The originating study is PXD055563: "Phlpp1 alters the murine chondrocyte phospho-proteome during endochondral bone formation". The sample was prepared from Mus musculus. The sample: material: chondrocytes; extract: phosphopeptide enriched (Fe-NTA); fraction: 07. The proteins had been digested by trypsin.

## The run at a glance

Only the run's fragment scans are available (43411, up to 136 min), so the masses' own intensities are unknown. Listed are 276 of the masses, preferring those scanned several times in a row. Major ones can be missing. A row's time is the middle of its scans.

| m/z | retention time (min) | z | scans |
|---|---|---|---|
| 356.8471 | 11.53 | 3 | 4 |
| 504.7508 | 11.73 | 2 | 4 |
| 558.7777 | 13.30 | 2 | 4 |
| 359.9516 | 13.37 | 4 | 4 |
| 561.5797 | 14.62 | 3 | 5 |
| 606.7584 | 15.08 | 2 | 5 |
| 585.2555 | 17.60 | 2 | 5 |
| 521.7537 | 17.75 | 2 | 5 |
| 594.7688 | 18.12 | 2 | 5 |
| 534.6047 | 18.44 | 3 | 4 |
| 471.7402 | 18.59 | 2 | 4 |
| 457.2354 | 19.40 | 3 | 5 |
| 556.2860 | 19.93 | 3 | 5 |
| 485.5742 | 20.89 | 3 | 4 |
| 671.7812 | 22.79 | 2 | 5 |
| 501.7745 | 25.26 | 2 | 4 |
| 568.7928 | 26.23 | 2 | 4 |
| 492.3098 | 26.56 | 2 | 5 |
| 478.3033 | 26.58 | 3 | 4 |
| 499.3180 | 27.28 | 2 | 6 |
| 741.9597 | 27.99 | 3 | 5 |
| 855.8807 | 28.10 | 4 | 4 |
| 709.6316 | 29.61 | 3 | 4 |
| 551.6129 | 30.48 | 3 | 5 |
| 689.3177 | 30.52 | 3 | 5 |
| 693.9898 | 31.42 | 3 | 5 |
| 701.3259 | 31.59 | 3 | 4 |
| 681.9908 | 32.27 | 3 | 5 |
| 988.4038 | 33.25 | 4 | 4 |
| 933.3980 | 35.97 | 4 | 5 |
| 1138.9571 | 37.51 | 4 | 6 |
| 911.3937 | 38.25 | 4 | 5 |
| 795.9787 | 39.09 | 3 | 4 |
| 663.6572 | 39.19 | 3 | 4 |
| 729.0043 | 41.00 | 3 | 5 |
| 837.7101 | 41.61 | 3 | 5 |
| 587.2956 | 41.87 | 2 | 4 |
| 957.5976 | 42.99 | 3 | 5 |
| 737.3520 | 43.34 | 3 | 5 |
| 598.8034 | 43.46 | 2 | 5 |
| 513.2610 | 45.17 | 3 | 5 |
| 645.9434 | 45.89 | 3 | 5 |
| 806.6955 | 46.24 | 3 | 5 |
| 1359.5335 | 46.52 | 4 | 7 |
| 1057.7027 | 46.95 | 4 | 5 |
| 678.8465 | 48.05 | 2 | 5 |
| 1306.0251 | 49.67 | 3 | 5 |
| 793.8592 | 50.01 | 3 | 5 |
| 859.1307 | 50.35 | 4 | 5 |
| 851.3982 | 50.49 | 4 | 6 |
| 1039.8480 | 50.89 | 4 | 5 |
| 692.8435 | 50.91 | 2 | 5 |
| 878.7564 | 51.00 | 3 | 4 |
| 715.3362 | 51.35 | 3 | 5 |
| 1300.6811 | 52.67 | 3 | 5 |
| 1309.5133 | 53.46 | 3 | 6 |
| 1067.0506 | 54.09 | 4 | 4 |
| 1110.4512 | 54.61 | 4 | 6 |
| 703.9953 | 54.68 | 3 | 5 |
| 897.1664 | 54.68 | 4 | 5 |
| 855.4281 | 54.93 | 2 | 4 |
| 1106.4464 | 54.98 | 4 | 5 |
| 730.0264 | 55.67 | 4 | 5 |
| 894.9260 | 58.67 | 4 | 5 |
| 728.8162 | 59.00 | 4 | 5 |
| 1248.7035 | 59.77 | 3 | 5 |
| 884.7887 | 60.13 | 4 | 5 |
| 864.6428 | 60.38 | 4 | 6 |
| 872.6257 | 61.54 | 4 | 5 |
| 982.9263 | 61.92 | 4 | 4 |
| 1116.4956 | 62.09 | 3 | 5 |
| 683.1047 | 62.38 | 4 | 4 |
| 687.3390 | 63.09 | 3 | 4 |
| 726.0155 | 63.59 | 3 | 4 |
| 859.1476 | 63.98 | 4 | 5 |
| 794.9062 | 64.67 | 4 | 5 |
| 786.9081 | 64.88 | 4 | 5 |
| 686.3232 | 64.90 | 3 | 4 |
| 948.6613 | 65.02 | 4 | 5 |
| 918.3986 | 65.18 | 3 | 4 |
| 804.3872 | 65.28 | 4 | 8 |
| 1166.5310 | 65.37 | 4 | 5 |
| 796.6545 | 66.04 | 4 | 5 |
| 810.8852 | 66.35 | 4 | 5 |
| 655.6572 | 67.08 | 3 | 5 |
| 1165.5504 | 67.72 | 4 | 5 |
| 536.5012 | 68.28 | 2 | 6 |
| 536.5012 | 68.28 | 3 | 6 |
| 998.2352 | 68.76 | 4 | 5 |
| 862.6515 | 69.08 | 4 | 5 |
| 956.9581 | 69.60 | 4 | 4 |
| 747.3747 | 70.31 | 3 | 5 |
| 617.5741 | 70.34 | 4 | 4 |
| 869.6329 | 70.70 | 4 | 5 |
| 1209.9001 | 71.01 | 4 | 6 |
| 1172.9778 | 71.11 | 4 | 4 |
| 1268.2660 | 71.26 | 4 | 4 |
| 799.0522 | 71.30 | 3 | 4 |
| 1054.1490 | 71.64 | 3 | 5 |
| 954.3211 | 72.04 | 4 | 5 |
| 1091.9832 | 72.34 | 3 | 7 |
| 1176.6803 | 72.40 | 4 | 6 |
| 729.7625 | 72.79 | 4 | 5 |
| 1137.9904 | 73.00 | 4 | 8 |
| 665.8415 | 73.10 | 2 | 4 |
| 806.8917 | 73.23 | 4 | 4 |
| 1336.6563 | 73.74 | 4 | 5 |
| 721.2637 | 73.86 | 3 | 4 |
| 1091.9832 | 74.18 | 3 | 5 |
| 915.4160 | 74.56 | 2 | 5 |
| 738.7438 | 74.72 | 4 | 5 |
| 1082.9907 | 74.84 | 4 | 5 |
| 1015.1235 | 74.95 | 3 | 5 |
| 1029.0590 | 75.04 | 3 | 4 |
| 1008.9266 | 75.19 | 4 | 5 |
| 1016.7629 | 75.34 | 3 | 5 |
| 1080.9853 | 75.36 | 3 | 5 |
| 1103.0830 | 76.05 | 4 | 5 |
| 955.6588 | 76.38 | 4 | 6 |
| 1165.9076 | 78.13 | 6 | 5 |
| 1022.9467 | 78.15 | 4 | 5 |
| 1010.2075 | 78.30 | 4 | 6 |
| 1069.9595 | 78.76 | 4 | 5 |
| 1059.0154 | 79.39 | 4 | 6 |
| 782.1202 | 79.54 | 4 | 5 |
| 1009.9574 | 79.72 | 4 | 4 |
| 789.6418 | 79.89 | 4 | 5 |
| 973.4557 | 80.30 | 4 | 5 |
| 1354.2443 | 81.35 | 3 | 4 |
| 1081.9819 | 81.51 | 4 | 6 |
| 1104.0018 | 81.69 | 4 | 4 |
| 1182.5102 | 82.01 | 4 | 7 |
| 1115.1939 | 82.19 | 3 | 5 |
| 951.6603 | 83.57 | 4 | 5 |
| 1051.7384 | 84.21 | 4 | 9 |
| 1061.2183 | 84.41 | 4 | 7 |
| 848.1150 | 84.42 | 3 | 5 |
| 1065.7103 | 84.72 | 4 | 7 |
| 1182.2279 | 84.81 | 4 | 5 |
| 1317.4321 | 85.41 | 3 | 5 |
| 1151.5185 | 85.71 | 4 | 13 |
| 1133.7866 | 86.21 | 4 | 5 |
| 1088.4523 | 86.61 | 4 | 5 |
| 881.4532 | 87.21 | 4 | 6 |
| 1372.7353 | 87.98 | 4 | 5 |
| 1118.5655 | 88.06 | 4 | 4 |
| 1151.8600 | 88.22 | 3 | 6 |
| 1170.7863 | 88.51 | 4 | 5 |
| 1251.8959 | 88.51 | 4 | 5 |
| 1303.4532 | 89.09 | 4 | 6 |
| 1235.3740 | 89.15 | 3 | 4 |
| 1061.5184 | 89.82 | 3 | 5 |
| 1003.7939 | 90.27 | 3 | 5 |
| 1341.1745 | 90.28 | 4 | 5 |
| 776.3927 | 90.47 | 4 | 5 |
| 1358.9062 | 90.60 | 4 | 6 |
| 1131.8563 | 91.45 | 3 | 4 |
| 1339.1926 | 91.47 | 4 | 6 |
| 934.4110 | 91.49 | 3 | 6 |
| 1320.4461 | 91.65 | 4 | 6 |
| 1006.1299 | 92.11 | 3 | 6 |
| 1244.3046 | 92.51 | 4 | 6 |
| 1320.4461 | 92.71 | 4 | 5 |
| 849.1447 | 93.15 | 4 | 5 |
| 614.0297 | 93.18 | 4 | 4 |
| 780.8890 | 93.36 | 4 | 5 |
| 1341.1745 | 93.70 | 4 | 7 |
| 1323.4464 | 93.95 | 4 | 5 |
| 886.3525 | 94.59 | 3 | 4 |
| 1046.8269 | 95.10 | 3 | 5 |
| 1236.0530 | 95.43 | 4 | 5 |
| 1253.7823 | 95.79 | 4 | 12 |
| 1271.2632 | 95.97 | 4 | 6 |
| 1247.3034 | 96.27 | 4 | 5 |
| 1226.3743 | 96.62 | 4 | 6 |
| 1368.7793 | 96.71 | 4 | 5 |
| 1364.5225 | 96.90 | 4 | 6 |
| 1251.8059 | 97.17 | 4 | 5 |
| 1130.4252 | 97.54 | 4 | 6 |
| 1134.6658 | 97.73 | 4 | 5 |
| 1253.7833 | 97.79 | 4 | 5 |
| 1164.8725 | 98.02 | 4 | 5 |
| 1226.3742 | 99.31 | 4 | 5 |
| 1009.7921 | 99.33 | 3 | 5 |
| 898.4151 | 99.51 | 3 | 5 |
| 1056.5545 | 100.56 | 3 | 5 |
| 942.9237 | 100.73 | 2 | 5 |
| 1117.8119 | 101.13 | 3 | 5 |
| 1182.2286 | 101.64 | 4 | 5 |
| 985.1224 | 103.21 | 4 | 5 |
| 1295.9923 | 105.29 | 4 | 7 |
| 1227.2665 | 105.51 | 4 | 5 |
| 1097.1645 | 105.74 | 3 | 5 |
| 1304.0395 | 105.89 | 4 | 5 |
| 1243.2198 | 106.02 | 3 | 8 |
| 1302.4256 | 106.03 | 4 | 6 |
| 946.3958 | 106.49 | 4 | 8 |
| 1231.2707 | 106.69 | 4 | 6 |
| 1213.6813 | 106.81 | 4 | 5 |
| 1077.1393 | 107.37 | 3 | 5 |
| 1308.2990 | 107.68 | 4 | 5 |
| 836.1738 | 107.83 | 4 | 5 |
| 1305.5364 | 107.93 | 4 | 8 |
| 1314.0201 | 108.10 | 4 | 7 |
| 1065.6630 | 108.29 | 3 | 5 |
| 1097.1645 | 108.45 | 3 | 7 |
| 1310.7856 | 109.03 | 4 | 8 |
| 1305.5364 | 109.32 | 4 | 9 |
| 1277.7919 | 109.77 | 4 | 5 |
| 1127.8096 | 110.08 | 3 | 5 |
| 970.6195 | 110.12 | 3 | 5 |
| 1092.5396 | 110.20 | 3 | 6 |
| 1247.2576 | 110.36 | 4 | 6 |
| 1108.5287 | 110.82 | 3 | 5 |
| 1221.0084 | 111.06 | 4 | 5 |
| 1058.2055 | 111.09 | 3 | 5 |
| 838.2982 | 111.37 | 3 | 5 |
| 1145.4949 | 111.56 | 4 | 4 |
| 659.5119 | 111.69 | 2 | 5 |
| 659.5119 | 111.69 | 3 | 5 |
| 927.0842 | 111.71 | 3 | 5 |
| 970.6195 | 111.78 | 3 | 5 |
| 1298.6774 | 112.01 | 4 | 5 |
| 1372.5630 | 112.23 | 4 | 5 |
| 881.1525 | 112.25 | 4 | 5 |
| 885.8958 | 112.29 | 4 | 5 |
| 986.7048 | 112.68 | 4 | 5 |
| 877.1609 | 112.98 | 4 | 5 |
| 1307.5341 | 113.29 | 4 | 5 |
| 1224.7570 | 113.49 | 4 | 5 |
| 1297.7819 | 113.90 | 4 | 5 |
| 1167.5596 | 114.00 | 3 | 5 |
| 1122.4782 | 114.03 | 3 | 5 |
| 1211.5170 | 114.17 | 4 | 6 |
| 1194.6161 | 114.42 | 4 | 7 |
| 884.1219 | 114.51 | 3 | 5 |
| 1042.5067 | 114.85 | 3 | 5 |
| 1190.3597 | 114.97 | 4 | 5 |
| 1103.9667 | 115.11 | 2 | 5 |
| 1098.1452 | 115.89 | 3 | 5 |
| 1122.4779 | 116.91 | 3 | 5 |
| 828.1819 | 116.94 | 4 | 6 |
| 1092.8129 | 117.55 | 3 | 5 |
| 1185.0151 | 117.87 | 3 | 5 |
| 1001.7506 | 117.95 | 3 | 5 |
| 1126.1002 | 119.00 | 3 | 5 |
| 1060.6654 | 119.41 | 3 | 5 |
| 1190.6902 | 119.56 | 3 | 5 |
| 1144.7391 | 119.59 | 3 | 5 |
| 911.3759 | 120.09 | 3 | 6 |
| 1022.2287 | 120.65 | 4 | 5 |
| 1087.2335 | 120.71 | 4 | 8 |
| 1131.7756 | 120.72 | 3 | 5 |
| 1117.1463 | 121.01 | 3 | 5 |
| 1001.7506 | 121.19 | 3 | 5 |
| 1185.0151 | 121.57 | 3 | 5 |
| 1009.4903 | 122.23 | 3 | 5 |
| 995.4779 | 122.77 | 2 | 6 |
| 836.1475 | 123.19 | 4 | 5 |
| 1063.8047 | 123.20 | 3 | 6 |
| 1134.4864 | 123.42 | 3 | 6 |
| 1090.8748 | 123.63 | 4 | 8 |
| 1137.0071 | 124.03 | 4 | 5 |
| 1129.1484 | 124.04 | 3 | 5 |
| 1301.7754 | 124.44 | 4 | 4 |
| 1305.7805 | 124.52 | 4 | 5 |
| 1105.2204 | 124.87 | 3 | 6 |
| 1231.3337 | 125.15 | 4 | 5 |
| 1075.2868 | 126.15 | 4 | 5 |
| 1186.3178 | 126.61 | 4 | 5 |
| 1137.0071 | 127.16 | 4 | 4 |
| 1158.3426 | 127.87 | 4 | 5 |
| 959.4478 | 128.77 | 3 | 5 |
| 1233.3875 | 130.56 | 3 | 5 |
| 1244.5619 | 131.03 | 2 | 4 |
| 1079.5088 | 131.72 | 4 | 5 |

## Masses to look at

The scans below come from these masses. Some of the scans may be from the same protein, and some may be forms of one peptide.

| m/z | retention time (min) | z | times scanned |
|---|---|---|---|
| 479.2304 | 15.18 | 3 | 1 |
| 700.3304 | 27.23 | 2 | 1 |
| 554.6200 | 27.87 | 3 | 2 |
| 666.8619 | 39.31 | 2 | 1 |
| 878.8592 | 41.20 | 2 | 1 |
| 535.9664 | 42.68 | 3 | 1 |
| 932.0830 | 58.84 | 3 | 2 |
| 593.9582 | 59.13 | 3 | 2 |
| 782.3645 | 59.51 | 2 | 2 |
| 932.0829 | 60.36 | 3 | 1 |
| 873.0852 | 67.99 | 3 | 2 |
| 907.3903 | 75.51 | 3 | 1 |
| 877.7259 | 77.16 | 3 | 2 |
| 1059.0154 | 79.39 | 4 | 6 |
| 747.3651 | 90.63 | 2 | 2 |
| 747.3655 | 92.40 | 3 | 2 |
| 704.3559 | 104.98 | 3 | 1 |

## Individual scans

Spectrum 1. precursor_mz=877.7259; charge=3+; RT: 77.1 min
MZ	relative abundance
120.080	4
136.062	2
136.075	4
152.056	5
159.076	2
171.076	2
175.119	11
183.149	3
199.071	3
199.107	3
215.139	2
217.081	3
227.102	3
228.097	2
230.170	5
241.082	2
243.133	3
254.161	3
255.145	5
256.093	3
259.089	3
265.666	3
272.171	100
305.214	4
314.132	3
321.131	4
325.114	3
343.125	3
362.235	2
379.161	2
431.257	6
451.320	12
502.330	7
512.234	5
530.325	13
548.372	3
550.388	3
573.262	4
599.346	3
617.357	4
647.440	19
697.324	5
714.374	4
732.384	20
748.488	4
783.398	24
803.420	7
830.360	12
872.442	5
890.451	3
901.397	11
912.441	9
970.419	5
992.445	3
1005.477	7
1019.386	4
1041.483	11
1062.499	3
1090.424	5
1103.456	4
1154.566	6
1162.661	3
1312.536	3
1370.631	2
ID: (+304.21)-GSVSDC(+47.98)SDGTSELEEPLGEDPR - 90%
Protein: ETS domain-containing transcription factor ERF (Erf, P70459)
Assigned peaks:
159.076	internal GT
175.119	y1
199.071	internal SE-H2O
199.107	internal EP-CO
215.139	internal EL-CO
217.081	internal SE
227.102	internal EP
243.133	internal EL
254.161	y2-H2O
255.145	y2-NH3
272.171	y2
305.214	intact tag
362.235	b1
431.257	b2-H2O
512.234	internal PLGED
530.325	b3-H2O
573.262	y5
617.357	b4-H2O
732.384	b5-H2O
783.398	y7
912.441	y8
1041.483	y9
1103.456	b8
1154.566	y10
1370.631	y12

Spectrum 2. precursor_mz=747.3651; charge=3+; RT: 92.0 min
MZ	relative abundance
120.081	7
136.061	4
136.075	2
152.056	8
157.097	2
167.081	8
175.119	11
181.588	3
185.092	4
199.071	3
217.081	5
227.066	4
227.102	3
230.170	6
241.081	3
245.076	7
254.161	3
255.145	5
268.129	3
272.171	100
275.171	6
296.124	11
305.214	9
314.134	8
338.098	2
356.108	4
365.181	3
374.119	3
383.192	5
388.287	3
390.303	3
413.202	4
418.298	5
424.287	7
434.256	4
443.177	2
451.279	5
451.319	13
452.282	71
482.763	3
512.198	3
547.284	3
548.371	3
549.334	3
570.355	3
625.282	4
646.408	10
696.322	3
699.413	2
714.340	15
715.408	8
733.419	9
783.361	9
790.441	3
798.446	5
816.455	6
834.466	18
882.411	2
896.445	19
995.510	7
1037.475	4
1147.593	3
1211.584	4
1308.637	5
ID: (+304.21)-FPPSTPSEVLS(+79.97)PTEDPR - 99%
Protein: ETS domain-containing transcription factor ERF (Erf, P70459)
Assigned peaks:
120.081	imm F
157.097	internal PS-CO
167.081	internal PS-H2O
175.119	y1
185.092	internal PS
199.071	internal SE-H2O
217.081	internal SE
227.066	internal ED-H2O
245.076	internal ED
254.161	y2-H2O
255.145	y2-NH3
272.171	y2
296.124	internal PSE-H2O
305.214	intact tag
314.134	internal PSE
383.192	internal PPST
413.202	internal PSEV
424.287	a1
443.177	internal PTED
452.282	b1
549.334	b2
714.340	y6
715.408	b4-H2O
733.419	b4
783.361	y7-H3PO4
816.455	b5-H2O
834.466	b5
896.445	y8-H3PO4
995.510	y9-H3PO4
1147.593	b8
1211.584	y11-H3PO4
1308.637	y12-H3PO4

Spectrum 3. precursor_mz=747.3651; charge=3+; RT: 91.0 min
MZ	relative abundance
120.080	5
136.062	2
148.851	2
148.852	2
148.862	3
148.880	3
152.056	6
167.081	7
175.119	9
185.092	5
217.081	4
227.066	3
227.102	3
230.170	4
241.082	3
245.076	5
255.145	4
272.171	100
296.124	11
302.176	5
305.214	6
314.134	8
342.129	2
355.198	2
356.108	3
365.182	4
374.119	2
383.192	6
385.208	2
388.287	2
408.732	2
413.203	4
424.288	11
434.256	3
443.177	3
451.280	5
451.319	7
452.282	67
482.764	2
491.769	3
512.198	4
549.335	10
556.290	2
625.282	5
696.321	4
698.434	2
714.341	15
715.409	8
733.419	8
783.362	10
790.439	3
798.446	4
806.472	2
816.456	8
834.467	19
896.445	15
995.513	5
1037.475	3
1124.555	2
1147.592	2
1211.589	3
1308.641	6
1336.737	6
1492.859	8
The same precursor as scan 2. The peaks in common include scan 2's b1, b2, b4, b5, b8, y1, y2 and y6.
ID: (+304.21)-FPPSTPSEVLS(+79.97)PTEDPR - 99%
Protein: ETS domain-containing transcription factor ERF (Erf, P70459)
Assigned peaks:
120.080	imm F
167.081	internal PS-H2O
175.119	y1
185.092	internal PS
217.081	internal SE
227.066	internal ED-H2O
245.076	internal ED
255.145	y2-NH3
272.171	y2
296.124	internal PSE-H2O
305.214	intact tag
314.134	internal PSE
342.129	internal EDP
383.192	internal PPST
413.203	internal PSEV
424.288	a1
443.177	internal PTED
452.282	b1
549.335	b2
714.341	y6
715.409	b4-H2O
733.419	b4
783.362	y7-H3PO4
806.472	a5
816.456	b5-H2O
834.467	b5
896.445	y8-H3PO4
995.513	y9-H3PO4
1124.555	y10-H3PO4
1147.592	b8
1211.589	y11-H3PO4
1308.641	y12-H3PO4

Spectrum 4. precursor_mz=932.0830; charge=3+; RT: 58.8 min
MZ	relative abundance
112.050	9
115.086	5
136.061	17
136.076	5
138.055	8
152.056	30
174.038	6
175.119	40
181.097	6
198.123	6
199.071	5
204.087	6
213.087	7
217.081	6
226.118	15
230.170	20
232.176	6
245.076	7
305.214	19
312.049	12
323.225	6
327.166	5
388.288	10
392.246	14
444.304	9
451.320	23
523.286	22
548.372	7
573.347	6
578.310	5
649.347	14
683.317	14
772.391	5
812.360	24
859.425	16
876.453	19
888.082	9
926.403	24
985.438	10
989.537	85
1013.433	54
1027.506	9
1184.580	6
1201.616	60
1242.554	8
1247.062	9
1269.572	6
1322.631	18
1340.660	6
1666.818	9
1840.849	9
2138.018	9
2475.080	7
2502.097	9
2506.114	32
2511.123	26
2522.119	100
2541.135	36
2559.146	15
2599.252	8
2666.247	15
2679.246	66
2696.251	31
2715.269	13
ID: (+304.21)-SMC(+57.02)ENSPQTSS(+79.97)PDLSSEELRR - 85%; or (+304.21)-SMC(+57.02)ENSPQTS(+79.97)SPDLSSEELRR - 10%
Protein: Ataxin-3 (Atxn3, Q9CVD2)
Assigned peaks, taking the likeliest candidate:
175.119	y1
198.123	internal PQ-CO
199.071	internal SE-H2O
213.087	internal PD
217.081	internal SE
226.118	internal PQ
305.214	intact tag
327.166	internal PQT
392.246	b1
444.304	y3
523.286	b2
573.347	y4
683.317	b3
772.391	y6-NH3
812.360	b4
859.425	y7-NH3
876.453	y7
926.403	b5
985.438	a6
989.537	y8
1013.433	b6
1184.580	y10-NH3
1201.616	y10

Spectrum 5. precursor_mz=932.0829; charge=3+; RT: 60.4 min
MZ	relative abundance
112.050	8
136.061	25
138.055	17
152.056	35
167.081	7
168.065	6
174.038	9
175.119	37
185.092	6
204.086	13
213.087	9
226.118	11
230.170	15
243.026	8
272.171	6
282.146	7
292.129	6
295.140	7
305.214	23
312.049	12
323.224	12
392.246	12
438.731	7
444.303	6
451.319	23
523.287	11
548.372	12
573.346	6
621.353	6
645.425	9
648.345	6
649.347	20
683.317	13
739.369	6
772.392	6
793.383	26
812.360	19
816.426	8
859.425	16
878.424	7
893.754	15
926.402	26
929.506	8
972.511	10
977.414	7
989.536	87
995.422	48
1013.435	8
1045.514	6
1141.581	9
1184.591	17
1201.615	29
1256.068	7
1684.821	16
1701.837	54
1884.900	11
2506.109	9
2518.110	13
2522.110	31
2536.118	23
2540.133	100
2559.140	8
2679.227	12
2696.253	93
The same precursor as scan 4, but 2 min later. A modification may sit on another residue here, which would move the fragments between the two sites. The peaks in common include scan 4's b3, b4, b5, y1, y3, y4, y8 and y10.
ID: (+304.21)-SMC(+57.02)ENS(+79.97)PQTSSPDLSSEELRR - 75%; or (+304.21)-SMC(+57.02)ENSPQTSS(+79.97)PDLSSEELRR - 20%
Protein: Ataxin-3 (Atxn3, Q9CVD2)
Assigned peaks, taking the likeliest candidate:
167.081	internal SP-H2O
175.119	y1
185.092	internal SP
213.087	internal PD
226.118	internal PQ
305.214	intact tag
392.246	b1
438.731	y7²⁺
444.303	y3
523.287	b2
573.346	y4
683.317	b3
772.392	y6-NH3
812.360	b4
859.425	y7-NH3
926.402	b5
972.511	y8-NH3
989.536	y8
995.422	b6-H3PO4
1184.591	y10-NH3
1201.615	y10
1684.821	y15-NH3
1701.837	y15
1884.900	y17-H3PO4

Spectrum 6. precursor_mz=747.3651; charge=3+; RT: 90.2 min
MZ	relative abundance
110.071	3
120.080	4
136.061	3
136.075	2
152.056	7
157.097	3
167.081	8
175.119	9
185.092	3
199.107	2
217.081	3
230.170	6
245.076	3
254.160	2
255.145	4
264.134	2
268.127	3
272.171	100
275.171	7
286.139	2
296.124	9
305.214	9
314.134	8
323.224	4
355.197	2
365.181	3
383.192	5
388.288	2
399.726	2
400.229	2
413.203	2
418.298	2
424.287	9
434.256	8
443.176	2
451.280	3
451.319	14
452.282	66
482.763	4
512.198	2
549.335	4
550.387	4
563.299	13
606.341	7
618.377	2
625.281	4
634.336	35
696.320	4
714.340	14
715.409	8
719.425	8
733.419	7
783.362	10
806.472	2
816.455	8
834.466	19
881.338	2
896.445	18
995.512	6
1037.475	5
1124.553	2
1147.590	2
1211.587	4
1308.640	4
Same precursor as scan 2, but 2 min earlier. The peaks in common include scan 2's b1, b2, b4, b5, b8, y1, y2 and y6.
ID: (+304.21)-FPPSTPSEVLS(+79.97)PTEDPR - 99%
Protein: ETS domain-containing transcription factor ERF (Erf, P70459)
Assigned peaks:
120.080	imm F
157.097	internal PS-CO
167.081	internal PS-H2O
175.119	y1
185.092	internal PS
199.107	internal TP
217.081	internal SE
245.076	internal ED
254.160	y2-H2O
255.145	y2-NH3
268.127	internal PST-H2O
272.171	y2
286.139	internal PST
296.124	internal PSE-H2O
305.214	intact tag
314.134	internal PSE
383.192	internal PPST
413.203	internal PSEV
424.287	a1
443.176	internal PTED
452.282	b1
549.335	b2
714.340	y6
715.409	b4-H2O
733.419	b4
783.362	y7-H3PO4
806.472	a5
816.455	b5-H2O
834.466	b5
881.338	y7
896.445	y8-H3PO4
995.512	y9-H3PO4
1124.553	y10-H3PO4
1147.590	b8
1211.587	y11-H3PO4
1308.640	y12-H3PO4

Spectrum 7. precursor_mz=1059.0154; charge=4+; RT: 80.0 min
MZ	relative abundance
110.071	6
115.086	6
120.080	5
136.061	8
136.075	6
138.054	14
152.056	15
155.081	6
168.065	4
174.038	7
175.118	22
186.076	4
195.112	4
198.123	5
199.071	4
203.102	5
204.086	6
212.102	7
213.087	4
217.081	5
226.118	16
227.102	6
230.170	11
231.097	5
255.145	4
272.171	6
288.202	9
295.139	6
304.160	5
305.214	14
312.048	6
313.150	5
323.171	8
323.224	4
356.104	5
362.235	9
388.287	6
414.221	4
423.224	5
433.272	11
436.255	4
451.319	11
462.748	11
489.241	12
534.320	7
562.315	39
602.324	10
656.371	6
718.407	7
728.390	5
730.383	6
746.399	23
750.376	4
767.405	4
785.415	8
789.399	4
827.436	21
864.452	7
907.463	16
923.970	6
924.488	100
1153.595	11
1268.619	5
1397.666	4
ID: (+304.21)-GAEPSPGGT(+79.97)PQPSRPGSPTGPPEVITEDTQPPQLGQER - 45%; or (+304.21)-GAEPSPGGTPQPSRPGS(+79.97)PTGPPEVITEDTQPPQLGQER - 30%; or (+304.21)-GAEPSPGGTPQPS(+79.97)RPGSPTGPPEVITEDTQPPQLGQER - 10%
Protein: B-cell CLL/lymphoma 7 protein family member C (Bcl7c, O08664)
Assigned peaks, taking the likeliest candidate:
155.081	internal PG
175.118	y1
195.112	internal PP
198.123	internal PQ-CO
199.071	internal DT-H2O
203.102	internal TE-CO
212.102	internal PGG
213.087	internal TE-H2O
217.081	internal DT
226.118	internal PQ
227.102	internal EP
231.097	internal TE
295.139	internal QPS-H2O
304.160	y2
305.214	intact tag
313.150	internal QPS
323.171	internal PQP
362.235	b1
414.221	y7²⁺
423.224	internal PPEV
433.272	b2
436.255	internal PPQL
462.748	y8²⁺
489.241	y4
534.320	a3
562.315	b3
602.324	y5
718.407	a5
728.390	b5-H2O
730.383	y6
746.399	b5
827.436	y7
907.463	y8-NH3
923.970	b17-H3PO4²⁺
924.488	y8
1153.595	y10
1268.619	y11
1397.666	y12

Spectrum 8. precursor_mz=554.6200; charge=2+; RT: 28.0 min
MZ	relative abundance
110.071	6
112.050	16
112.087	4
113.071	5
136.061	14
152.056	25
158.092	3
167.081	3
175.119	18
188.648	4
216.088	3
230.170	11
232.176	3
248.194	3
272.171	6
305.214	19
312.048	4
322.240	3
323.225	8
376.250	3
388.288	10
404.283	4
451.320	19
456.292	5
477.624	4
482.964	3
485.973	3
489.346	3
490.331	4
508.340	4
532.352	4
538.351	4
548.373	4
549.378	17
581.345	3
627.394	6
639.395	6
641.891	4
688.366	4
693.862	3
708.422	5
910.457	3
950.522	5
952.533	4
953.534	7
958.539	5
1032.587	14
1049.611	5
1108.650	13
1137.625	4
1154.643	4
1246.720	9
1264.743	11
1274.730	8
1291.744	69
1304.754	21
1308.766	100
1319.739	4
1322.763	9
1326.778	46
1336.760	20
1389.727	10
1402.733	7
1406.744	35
ID: no confident match

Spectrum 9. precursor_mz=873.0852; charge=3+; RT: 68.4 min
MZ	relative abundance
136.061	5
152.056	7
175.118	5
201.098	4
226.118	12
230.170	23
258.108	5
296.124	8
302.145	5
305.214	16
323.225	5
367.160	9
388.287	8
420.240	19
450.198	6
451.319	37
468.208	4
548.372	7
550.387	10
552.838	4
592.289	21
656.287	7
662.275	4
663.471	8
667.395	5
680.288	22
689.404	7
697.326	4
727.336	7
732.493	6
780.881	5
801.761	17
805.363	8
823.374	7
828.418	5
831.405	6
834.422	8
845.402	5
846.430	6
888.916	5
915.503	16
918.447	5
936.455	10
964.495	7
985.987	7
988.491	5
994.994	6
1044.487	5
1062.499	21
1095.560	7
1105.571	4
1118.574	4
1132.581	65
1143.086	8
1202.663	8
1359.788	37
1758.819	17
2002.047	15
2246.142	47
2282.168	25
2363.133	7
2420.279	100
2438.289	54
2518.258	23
ID: (+304.21)-DGDSGSLGS(+79.97)PSASRES(+79.97)LVK(+304.21) - 95%
Protein: Sphingomyelin phosphodiesterase 3 (Smpd3, Q9JJY3)
Assigned peaks:
305.214	intact tag
420.240	b1
451.319	y1
550.387	y2
552.838	y7-H3PO4²⁺
592.289	b3
663.471	y3
732.493	y4-H3PO4
780.881	b14-H3PO4²⁺
805.363	b6-H2O
823.374	b6
845.402	b15-H3PO4²⁺
918.447	b7-H2O
936.455	b7
964.495	y16-H3PO4²⁺
1062.499	b9-H3PO4
1359.788	y10-H3PO4

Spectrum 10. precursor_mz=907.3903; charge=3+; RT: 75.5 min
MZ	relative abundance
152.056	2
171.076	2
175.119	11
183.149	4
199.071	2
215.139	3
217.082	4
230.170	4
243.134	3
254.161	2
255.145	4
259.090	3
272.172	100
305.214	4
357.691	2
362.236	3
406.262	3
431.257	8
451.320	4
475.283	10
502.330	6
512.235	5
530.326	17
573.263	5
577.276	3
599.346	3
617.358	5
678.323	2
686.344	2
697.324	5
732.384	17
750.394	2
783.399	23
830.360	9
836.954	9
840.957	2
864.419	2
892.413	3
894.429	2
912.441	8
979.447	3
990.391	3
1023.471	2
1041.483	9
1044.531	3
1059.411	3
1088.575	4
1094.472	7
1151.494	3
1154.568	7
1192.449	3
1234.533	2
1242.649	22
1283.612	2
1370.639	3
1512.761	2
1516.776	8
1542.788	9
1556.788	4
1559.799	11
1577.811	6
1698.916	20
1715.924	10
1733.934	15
Relative to scan 1, the neutral mass is about 88.99 Da heavier. Shared peaks include scan 1's y1, y2, y5, y7, y8, y9, y10 and y12. Shifted by that mass: that scan's b8 to 1192.449.
ID: (+304.21)-GS(+79.97)VSDC(+57.02)SDGTSELEEPLGEDPR - 99%
Protein: ETS domain-containing transcription factor ERF (Erf, P70459)
Assigned peaks:
175.119	y1
199.071	internal SE-H2O
215.139	internal EL-CO
217.082	internal SE
243.134	internal EL
254.161	y2-H2O
255.145	y2-NH3
259.090	internal EE
272.172	y2
305.214	intact tag
362.236	b1
431.257	b2-H3PO4
512.235	y9-H2O²⁺
530.326	b3-H3PO4
573.263	y5
617.358	b4-H3PO4
686.344	y6
697.324	b4-H2O
732.384	b5-H3PO4
783.399	y7
830.360	b5
892.413	b6-H3PO4
894.429	y8-H2O
912.441	y8
979.447	b7-H3PO4
990.391	b6
1023.471	y9-H2O
1041.483	y9
1059.411	b7-H2O
1094.472	b8-H3PO4
1151.494	b9-H3PO4
1154.568	y10
1192.449	b8
1283.612	y11
1370.639	y12

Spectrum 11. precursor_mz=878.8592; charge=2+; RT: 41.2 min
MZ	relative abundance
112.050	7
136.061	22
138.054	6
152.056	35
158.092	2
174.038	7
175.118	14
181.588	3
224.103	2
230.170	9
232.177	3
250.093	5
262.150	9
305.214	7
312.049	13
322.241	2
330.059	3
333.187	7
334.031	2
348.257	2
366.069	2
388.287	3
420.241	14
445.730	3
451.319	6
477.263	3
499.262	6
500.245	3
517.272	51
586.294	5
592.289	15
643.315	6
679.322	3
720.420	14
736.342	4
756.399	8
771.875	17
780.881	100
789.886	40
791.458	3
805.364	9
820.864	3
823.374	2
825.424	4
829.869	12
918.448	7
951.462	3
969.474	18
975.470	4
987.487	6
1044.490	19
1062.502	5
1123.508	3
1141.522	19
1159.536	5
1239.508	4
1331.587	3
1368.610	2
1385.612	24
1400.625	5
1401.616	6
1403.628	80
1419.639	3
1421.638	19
ID: (+304.21)-DGDSGS(+79.97)LGS(+79.97)PSASR - 95%
Protein: Sphingomyelin phosphodiesterase 3 (Smpd3, Q9JJY3)
Assigned peaks:
158.092	y1-NH3
175.118	y1
262.150	y2
305.214	intact tag
333.187	y3
420.241	b1
477.263	b2
499.262	y5-H2O
500.245	y5-NH3
517.272	y5
586.294	y6-H3PO4
592.289	b3
643.315	y7-H3PO4
679.322	b4
736.342	b5
756.399	y8-H3PO4
805.364	b6-H3PO4
829.869	prec-H3PO4²⁺
918.448	b7-H3PO4
975.470	b8-H3PO4

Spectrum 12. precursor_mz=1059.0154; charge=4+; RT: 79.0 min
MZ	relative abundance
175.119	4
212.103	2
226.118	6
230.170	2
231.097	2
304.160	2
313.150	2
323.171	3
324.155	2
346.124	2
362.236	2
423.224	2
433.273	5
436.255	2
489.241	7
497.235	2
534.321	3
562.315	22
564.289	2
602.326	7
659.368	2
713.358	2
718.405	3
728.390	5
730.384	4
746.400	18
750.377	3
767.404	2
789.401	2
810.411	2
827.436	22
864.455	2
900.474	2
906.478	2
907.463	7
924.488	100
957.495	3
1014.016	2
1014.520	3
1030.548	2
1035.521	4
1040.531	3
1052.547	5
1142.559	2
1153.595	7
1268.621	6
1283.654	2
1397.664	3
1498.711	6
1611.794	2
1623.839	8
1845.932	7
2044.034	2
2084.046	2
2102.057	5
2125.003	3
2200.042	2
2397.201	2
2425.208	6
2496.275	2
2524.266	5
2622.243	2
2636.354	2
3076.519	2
ID: (+304.21)-GAEPSPGGTPQPSRPGS(+79.97)PTGPPEVITEDTQPPQLGQER - 90%; or (+304.21)-GAEPSPGGTPQPSRPGSPT(+79.97)GPPEVITEDTQPPQLGQER - 5%
Protein: B-cell CLL/lymphoma 7 protein family member C (Bcl7c, O08664)
Assigned peaks, taking the likeliest candidate:
175.119	y1
212.103	internal PGG
226.118	internal PQ
231.097	internal TE
304.160	y2
313.150	internal QPS
323.171	internal PQP
324.155	internal PPE
346.124	internal TED
362.236	b1
423.224	internal PPEV
433.273	b2
436.255	internal PPQL
489.241	y4
497.235	internal PSPGGT
534.321	a3
562.315	b3
602.326	y5
659.368	b4
713.358	y6-NH3
718.405	a5
728.390	b5-H2O
730.384	y6
746.400	b5
810.411	y7-NH3
827.436	y7
900.474	b7
906.478	y8-H2O
907.463	y8-NH3
924.488	y8
957.495	b8
1035.521	y9-NH3
1040.531	b9-H2O
1052.547	y9
1153.595	y10
1268.621	y11
1283.654	b11
1397.664	y12
1498.711	y13
1611.794	y14
1623.839	b14
2102.057	b20-H3PO4
2125.003	b19-H2O
2200.042	b20
2425.208	b23-H3PO4
2524.266	b24-H3PO4
2622.243	b24

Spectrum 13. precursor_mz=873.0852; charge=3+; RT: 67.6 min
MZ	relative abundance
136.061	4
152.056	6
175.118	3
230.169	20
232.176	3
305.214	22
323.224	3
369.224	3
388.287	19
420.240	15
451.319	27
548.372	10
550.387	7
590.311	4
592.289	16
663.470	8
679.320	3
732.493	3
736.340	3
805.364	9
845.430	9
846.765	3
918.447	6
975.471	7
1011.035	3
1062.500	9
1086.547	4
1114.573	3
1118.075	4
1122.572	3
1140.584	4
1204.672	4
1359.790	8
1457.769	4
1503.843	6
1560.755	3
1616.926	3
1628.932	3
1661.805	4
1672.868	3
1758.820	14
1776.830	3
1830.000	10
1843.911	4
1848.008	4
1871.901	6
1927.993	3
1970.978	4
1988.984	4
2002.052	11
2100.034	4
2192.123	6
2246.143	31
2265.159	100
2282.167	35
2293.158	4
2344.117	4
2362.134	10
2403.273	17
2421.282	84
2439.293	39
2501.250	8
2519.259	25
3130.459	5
Same precursor as scan 9. A modification may sit on another residue here, which would move the fragments between the two sites. Recurring here: scan 9's b1, b3, y1, y2 and y3.
ID: (+304.21)-DGDSGS(+79.97)LGSPSASRES(+79.97)LVK(+304.21) - 85%; or (+304.21)-DGDSGS(+79.97)LGSPSAS(+79.97)RESLVK(+304.21) - 10%; or (+304.21)-DGDSGS(+79.97)LGSPS(+79.97)ASRESLVK(+304.21) - 5%
Protein: Sphingomyelin phosphodiesterase 3 (Smpd3, Q9JJY3)
Assigned peaks, taking the likeliest candidate:
305.214	intact tag
420.240	b1
451.319	y1
550.387	y2
592.289	b3
663.470	y3
679.320	b4
732.493	y4-H3PO4
736.340	b5
805.364	b6-H3PO4
918.447	b7-H3PO4
975.471	b8-H3PO4
1062.500	b9-H3PO4
1359.790	y10-H3PO4
1457.769	y10
1503.843	y12-H3PO4
1560.755	b14-H3PO4
1616.926	y13-H3PO4
1927.993	y16-H3PO4
2100.034	y18-H3PO4

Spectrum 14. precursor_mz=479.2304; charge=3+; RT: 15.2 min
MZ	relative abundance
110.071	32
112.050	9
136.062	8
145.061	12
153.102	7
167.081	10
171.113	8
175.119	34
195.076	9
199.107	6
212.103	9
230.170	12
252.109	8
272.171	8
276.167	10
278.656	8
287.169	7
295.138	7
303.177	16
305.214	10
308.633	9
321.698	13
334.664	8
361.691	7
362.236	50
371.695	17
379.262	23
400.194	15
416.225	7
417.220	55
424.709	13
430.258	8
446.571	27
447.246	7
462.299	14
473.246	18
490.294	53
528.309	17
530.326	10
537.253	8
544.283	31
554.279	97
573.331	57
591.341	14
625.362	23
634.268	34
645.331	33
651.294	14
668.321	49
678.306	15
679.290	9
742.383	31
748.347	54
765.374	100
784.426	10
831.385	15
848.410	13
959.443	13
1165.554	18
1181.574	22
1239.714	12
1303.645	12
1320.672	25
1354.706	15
ID: (+304.21)-GQT(+79.97)PNHNQR - 99%
Protein: Sphingomyelin phosphodiesterase 3 (Smpd3, Q9JJY3)
Assigned peaks:
110.071	imm H
175.119	y1
212.103	internal PN
252.109	internal NH
303.177	y2
305.214	intact tag
334.664	y5²⁺
362.236	b1
400.194	y3-NH3
417.220	y3
424.709	y7-H3PO4²⁺
446.571	prec-H3PO4³⁺
462.299	a2
490.294	b2
537.253	y4-NH3
554.279	y4
573.331	b3-H3PO4
651.294	y5-NH3
668.321	y5
748.347	y6-NH3
765.374	y6
784.426	b5-H3PO4
848.410	y7-H3PO4

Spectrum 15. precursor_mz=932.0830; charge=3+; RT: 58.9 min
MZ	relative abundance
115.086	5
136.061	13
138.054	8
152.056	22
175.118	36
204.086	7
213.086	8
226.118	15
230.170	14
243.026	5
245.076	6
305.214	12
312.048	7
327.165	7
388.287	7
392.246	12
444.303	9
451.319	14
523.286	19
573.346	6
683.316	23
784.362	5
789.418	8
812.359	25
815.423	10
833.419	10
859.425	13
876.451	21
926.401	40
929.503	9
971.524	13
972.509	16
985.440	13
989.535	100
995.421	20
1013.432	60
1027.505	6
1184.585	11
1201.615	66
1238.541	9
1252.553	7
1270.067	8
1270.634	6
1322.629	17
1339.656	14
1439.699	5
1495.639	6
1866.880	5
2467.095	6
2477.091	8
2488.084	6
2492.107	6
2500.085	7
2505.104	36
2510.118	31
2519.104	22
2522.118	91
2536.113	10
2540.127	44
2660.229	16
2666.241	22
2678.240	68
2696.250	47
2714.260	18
The same precursor as scan 4 and at about the same time. Recurring here: that scan's b5, b6, y1, y3, y4, y7, y8 and y10.
ID: (+304.21)-SMC(+57.02)ENSPQTSS(+79.97)PDLSSEELRR - 95%
Protein: Ataxin-3 (Atxn3, Q9CVD2)
Assigned peaks:
175.118	y1
213.086	internal PD
226.118	internal PQ
305.214	intact tag
327.165	internal PQT
392.246	b1
444.303	y3
523.286	b2
573.346	y4
683.316	b3
784.362	a4
789.418	y6
812.359	b4
859.425	y7-NH3
876.451	y7
926.401	b5
971.524	y8-H2O
972.509	y8-NH3
985.440	a6
989.535	y8
995.421	b6-H2O
1013.432	b6
1184.585	y10-NH3
1201.615	y10
1238.541	b8
1270.634	y11-H3PO4
1495.639	b11-H3PO4

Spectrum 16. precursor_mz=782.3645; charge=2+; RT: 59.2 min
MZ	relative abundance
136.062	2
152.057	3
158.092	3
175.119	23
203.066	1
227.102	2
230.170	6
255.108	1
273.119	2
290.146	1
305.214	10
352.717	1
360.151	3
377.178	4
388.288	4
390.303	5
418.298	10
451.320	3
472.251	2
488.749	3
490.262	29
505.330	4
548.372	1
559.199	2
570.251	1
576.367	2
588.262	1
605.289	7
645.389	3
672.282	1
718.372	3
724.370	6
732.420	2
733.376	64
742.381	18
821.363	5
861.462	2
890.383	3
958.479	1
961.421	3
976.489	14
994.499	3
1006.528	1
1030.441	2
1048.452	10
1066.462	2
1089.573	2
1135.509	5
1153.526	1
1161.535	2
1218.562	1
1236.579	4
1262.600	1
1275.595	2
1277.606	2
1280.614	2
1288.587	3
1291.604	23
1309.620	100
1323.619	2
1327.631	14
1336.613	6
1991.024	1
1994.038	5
ID: (+304.21)-LSAS(+79.97)SEDISDR - 98%
Protein: Mitogen-activated protein kinase kinase kinase 1 (Map3k1, P53349)
Assigned peaks:
158.092	y1-NH3
175.119	y1
203.066	internal SD
273.119	y2-NH3
290.146	y2
305.214	intact tag
360.151	y3-NH3
377.178	y3
390.303	a1
418.298	b1
472.251	y4-H2O
490.262	y4
505.330	b2
548.372	a3
576.367	b3
588.262	y5-NH3
605.289	y5
645.389	b4-H3PO4
732.420	b5-H3PO4
733.376	prec-H3PO4²⁺
821.363	y7
861.462	b6-H3PO4
890.383	y8-H3PO4
961.421	y9-H3PO4
976.489	b7-H3PO4
1048.452	y10-H3PO4
1089.573	b8-H3PO4

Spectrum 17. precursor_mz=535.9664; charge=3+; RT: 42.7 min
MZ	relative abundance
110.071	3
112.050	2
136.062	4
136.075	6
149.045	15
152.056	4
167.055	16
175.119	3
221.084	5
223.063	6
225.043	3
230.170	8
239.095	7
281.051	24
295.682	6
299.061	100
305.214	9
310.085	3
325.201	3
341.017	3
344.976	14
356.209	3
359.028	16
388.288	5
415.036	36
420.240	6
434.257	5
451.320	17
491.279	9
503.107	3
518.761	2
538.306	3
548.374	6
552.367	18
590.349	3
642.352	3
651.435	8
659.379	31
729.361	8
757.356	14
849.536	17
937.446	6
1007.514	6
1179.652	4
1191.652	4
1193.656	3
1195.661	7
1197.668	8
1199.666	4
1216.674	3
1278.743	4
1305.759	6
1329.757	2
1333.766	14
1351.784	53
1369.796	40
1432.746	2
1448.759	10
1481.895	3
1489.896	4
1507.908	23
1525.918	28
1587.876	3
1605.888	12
ID: (+304.21)-EVGS(+79.97)LREK(+304.21) - 25%
Protein: Abnormal spindle-like microcephaly-associated protein homolog (Aspm, Q8CJ27), if the peptide is right
Assigned peaks:
305.214	intact tag
434.257	b1
451.320	y1
590.349	b3
659.379	b4-H3PO4
757.356	b4
849.536	y4
1605.888	prec

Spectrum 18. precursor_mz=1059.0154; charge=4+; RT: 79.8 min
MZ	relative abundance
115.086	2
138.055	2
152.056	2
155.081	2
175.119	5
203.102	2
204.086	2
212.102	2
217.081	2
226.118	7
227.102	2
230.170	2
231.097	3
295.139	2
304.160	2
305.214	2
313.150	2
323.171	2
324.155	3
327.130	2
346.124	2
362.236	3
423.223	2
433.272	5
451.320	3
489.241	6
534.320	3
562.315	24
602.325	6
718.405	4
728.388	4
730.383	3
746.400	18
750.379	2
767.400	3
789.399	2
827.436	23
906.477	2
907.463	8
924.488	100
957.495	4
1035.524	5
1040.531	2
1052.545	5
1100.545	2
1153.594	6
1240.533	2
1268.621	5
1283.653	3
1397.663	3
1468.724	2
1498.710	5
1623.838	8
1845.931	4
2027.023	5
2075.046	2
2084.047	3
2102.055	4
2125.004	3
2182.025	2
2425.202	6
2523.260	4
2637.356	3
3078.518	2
Same precursor as scan 12. Recurring here: scan 12's y6, y7, y8, y9, y10, y11, y12 and y13.
ID: (+304.21)-GAEPSPGGTPQPSRPGS(+79.97)PTGPPEVITEDTQPPQLGQER - 90%; or (+304.21)-GAEPSPGGTPQPSRPGSPT(+79.97)GPPEVITEDTQPPQLGQER - 5%
Protein: B-cell CLL/lymphoma 7 protein family member C (Bcl7c, O08664)
Assigned peaks, taking the likeliest candidate:
155.081	internal PG
175.119	y1
203.102	internal TE-CO
212.102	internal PGG
217.081	internal DT
226.118	internal PQ
227.102	internal EP
231.097	internal TE
295.139	internal QPS-H2O
304.160	y2
305.214	intact tag
313.150	internal QPS
323.171	internal PQP
324.155	internal PPE
346.124	internal TED
362.236	b1
423.223	internal PPEV
433.272	b2
489.241	y4
534.320	a3
562.315	b3
602.325	y5
718.405	a5
728.388	b5-H2O
730.383	y6
746.400	b5
827.436	y7
906.477	y8-H2O
907.463	y8-NH3
924.488	y8
957.495	b8
1035.524	y9-NH3
1040.531	b9-H2O
1052.545	y9
1153.594	y10
1268.621	y11
1283.653	b11
1397.663	y12
1498.710	y13
1623.838	b14
2102.055	b20-H3PO4
2125.004	b19-H2O
2182.025	b20-H2O
2425.202	b23-H3PO4
2637.356	b25-H3PO4

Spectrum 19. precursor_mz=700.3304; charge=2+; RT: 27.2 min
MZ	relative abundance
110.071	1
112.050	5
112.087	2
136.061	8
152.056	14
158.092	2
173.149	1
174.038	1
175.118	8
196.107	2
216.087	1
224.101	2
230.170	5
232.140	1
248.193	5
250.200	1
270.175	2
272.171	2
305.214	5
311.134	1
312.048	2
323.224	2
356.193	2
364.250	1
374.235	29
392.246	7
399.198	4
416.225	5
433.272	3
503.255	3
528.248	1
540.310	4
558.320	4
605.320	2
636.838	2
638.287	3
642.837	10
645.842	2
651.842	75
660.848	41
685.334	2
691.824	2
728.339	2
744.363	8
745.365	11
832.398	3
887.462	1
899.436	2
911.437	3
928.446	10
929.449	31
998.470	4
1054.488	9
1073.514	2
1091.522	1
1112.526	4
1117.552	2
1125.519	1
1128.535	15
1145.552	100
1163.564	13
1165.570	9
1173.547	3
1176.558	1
ID: (+304.21)-S(+79.97)PSPGSSPSGR - 85%
Protein: Mitogen-activated protein kinase kinase kinase 1 (Map3k1, P53349)
Assigned peaks:
112.087	imm R-NH3
158.092	y1-NH3
175.118	y1
232.140	y2
305.214	intact tag
399.198	y4-NH3
416.225	y4
503.255	y5
558.320	b3-H3PO4
638.287	b3-H2O
744.363	y8
928.446	y10

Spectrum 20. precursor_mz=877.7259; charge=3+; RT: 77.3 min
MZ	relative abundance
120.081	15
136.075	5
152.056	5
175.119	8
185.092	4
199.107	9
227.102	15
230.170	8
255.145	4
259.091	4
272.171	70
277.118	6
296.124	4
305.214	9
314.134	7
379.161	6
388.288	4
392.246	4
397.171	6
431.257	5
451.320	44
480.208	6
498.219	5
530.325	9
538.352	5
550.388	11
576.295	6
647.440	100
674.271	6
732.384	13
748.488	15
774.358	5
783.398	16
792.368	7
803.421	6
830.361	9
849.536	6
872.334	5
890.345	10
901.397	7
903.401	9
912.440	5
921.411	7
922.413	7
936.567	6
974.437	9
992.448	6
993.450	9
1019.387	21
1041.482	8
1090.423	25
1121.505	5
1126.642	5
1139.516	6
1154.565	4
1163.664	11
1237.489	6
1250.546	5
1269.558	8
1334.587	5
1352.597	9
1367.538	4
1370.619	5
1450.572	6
ID: (+304.21)-GSVSDC(+47.98)SDGTSELEEPLGEDPR - 40%
Protein: ETS domain-containing transcription factor ERF (Erf, P70459), if the peptide is right
Assigned peaks:
175.119	y1
255.145	y2-NH3
272.171	y2
305.214	intact tag
431.257	b2-H2O
530.325	b3-H2O
732.384	b5-H2O
783.398	y7
912.440	y8
1041.482	y9
1154.565	y10

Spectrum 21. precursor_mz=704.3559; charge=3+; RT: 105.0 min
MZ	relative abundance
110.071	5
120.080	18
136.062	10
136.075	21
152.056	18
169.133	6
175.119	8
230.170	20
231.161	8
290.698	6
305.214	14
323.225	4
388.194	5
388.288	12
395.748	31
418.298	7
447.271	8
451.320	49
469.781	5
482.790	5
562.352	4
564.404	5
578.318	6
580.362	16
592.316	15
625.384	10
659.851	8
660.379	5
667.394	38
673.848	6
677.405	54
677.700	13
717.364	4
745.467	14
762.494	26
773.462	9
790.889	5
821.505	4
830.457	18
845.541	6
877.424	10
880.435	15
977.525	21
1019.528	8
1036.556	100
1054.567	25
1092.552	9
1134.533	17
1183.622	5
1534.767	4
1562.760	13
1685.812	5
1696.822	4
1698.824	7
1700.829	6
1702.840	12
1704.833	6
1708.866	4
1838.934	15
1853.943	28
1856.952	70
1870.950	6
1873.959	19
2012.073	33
ID: (+304.21)-RFS(+79.97)IMDFYSEK(+304.21) - 99%
Protein: Dynamin-binding protein (Dnmbp, Q6TXD4)
Assigned peaks:
120.080	imm F
136.075	imm Y
231.161	b1²⁺
305.214	intact tag
388.194	b3²⁺
395.748	b4-H3PO4²⁺
451.320	y1
562.352	y2-H2O
580.362	y2
592.316	b7-H3PO4²⁺
667.394	y3
673.848	b8-H3PO4²⁺
677.405	b3-H3PO4
717.364	b9-H3PO4²⁺
830.457	y4
977.525	y5
1036.556	b6-H3PO4
1092.552	y6
1134.533	b6
1183.622	b7-H3PO4
1562.760	b10-H3PO4

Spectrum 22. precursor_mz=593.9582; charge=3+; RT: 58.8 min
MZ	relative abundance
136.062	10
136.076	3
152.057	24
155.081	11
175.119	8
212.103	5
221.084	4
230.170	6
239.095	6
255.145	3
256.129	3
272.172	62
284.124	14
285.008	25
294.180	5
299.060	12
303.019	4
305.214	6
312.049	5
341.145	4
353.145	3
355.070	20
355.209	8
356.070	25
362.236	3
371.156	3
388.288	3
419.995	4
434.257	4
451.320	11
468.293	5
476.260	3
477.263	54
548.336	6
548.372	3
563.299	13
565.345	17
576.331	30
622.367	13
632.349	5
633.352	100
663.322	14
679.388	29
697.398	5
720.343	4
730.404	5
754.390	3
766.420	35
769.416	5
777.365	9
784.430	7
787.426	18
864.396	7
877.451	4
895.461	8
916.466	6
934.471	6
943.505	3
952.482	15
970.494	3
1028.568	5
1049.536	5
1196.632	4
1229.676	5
ID: (+304.21)-GDVGPGESGGPLT(+79.97)PR - 99%
Protein: ETS domain-containing transcription factor ERF (Erf, P70459)
Assigned peaks:
155.081	internal GP
175.119	y1
212.103	internal GPG
255.145	y2-NH3
272.172	y2
284.124	internal PGE
305.214	intact tag
341.145	internal GPGE
355.209	y3-H3PO4
362.236	b1
371.156	internal PGES
468.293	y4-H3PO4
477.263	b2
548.336	a3
565.345	y5-H3PO4
576.331	b3
622.367	y6-H3PO4
633.352	b4
663.322	y5
679.388	y7-H3PO4
720.343	y6
730.404	b5
766.420	y8-H3PO4
769.416	b6-H2O
777.365	y7
787.426	b6
864.396	y8
895.461	y9-H3PO4
916.466	b7
952.482	y10-H3PO4
1049.536	y11-H3PO4

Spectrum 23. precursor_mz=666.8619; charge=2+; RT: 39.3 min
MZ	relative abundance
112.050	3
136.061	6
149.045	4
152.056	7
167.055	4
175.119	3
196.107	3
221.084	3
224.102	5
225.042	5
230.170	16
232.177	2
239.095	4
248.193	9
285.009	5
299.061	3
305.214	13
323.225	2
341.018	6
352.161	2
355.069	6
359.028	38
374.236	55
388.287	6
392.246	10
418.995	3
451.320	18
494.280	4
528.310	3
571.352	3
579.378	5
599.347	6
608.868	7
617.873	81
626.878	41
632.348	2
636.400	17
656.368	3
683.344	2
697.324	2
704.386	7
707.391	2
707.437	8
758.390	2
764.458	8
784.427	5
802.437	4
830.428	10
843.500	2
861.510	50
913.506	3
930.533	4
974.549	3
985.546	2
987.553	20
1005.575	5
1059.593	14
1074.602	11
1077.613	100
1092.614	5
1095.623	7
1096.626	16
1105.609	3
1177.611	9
ID: (+304.21)-S(+79.97)PGAGQK(+304.21) - 99%
Protein: Sphingomyelin phosphodiesterase 3 (Smpd3, Q9JJY3) (or a close relative)
Assigned peaks:
305.214	intact tag
451.320	y1
528.310	b3-H3PO4
579.378	y2
599.347	b4-H3PO4
617.873	prec-H3PO4²⁺
636.400	y3
656.368	b5-H3PO4
697.324	b4
707.437	y4
764.458	y5
784.427	b6-H3PO4
861.510	y6

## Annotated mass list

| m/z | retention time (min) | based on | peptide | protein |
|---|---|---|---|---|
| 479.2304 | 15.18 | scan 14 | (+304.21)-GQT(+79.97)PNHNQR | Smpd3 |
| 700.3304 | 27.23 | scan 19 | (+304.21)-S(+79.97)PSPGSSPSGR | Map3k1 |
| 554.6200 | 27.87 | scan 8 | not assigned | - |
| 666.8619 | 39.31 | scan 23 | (+304.21)-S(+79.97)PGAGQK(+304.21) | Smpd3 (or a close relative) |
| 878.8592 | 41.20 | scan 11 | (+304.21)-DGDSGS(+79.97)LGS(+79.97)PSASR | Smpd3 |
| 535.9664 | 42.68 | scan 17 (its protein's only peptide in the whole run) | (+304.21)-EVGS(+79.97)LREK(+304.21) (only a guess) | Aspm, if the peptide is right (rests on one peptide) |
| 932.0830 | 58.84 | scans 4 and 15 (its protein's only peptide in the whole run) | (+304.21)-SMC(+57.02)ENSPQTSS(+79.97)PDLSSEELRR | Atxn3 (rests on one peptide) |
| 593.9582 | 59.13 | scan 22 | (+304.21)-GDVGPGESGGPLT(+79.97)PR | Erf |
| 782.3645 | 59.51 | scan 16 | (+304.21)-LSAS(+79.97)SEDISDR | Map3k1 |
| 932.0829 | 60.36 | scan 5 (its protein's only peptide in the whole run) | (+304.21)-SMC(+57.02)ENS(+79.97)PQTSSPDLSSEELRR (site uncertain) | Atxn3 (rests on one peptide) |
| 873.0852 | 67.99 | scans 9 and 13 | (+304.21)-DGDSGSLGS(+79.97)PSASRES(+79.97)LVK(+304.21) | Smpd3 |
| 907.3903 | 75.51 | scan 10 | (+304.21)-GS(+79.97)VSDC(+57.02)SDGTSELEEPLGEDPR | Erf |
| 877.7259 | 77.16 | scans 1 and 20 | (+304.21)-GSVSDC(+47.98)SDGTSELEEPLGEDPR | Erf |
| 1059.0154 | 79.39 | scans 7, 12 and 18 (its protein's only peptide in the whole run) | (+304.21)-GAEPSPGGTPQPSRPGS(+79.97)PTGPPEVITEDTQPPQLGQER (site uncertain) | Bcl7c (rests on one peptide) |
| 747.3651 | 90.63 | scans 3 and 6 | (+304.21)-FPPSTPSEVLS(+79.97)PTEDPR | Erf |
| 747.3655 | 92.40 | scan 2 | (+304.21)-FPPSTPSEVLS(+79.97)PTEDPR | Erf |
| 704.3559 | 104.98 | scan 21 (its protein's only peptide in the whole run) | (+304.21)-RFS(+79.97)IMDFYSEK(+304.21) | Dnmbp (rests on one peptide) |

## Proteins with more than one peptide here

- Scans 1, 2, 3, 6, 10 and 22: 3 peptides of ETS domain-containing transcription factor ERF (Erf, P70459). These scans cover residues 144-160, 184-205 and 517-531 of its 551 residues. Scan 20 may belong here too.
- Scans 9, 11, 13, 14 and 23: 4 peptides of Sphingomyelin phosphodiesterase 3 (Smpd3, Q9JJY3). These scans cover residues 275-302 and 587-593 of its 655 residues. 1 of the peptides could also come from a close relative.
- Scans 16 and 19: 2 peptides of Mitogen-activated protein kinase kinase kinase 1 (Map3k1, P53349). These scans cover residues 245-255 and 912-922 of its 1493 residues.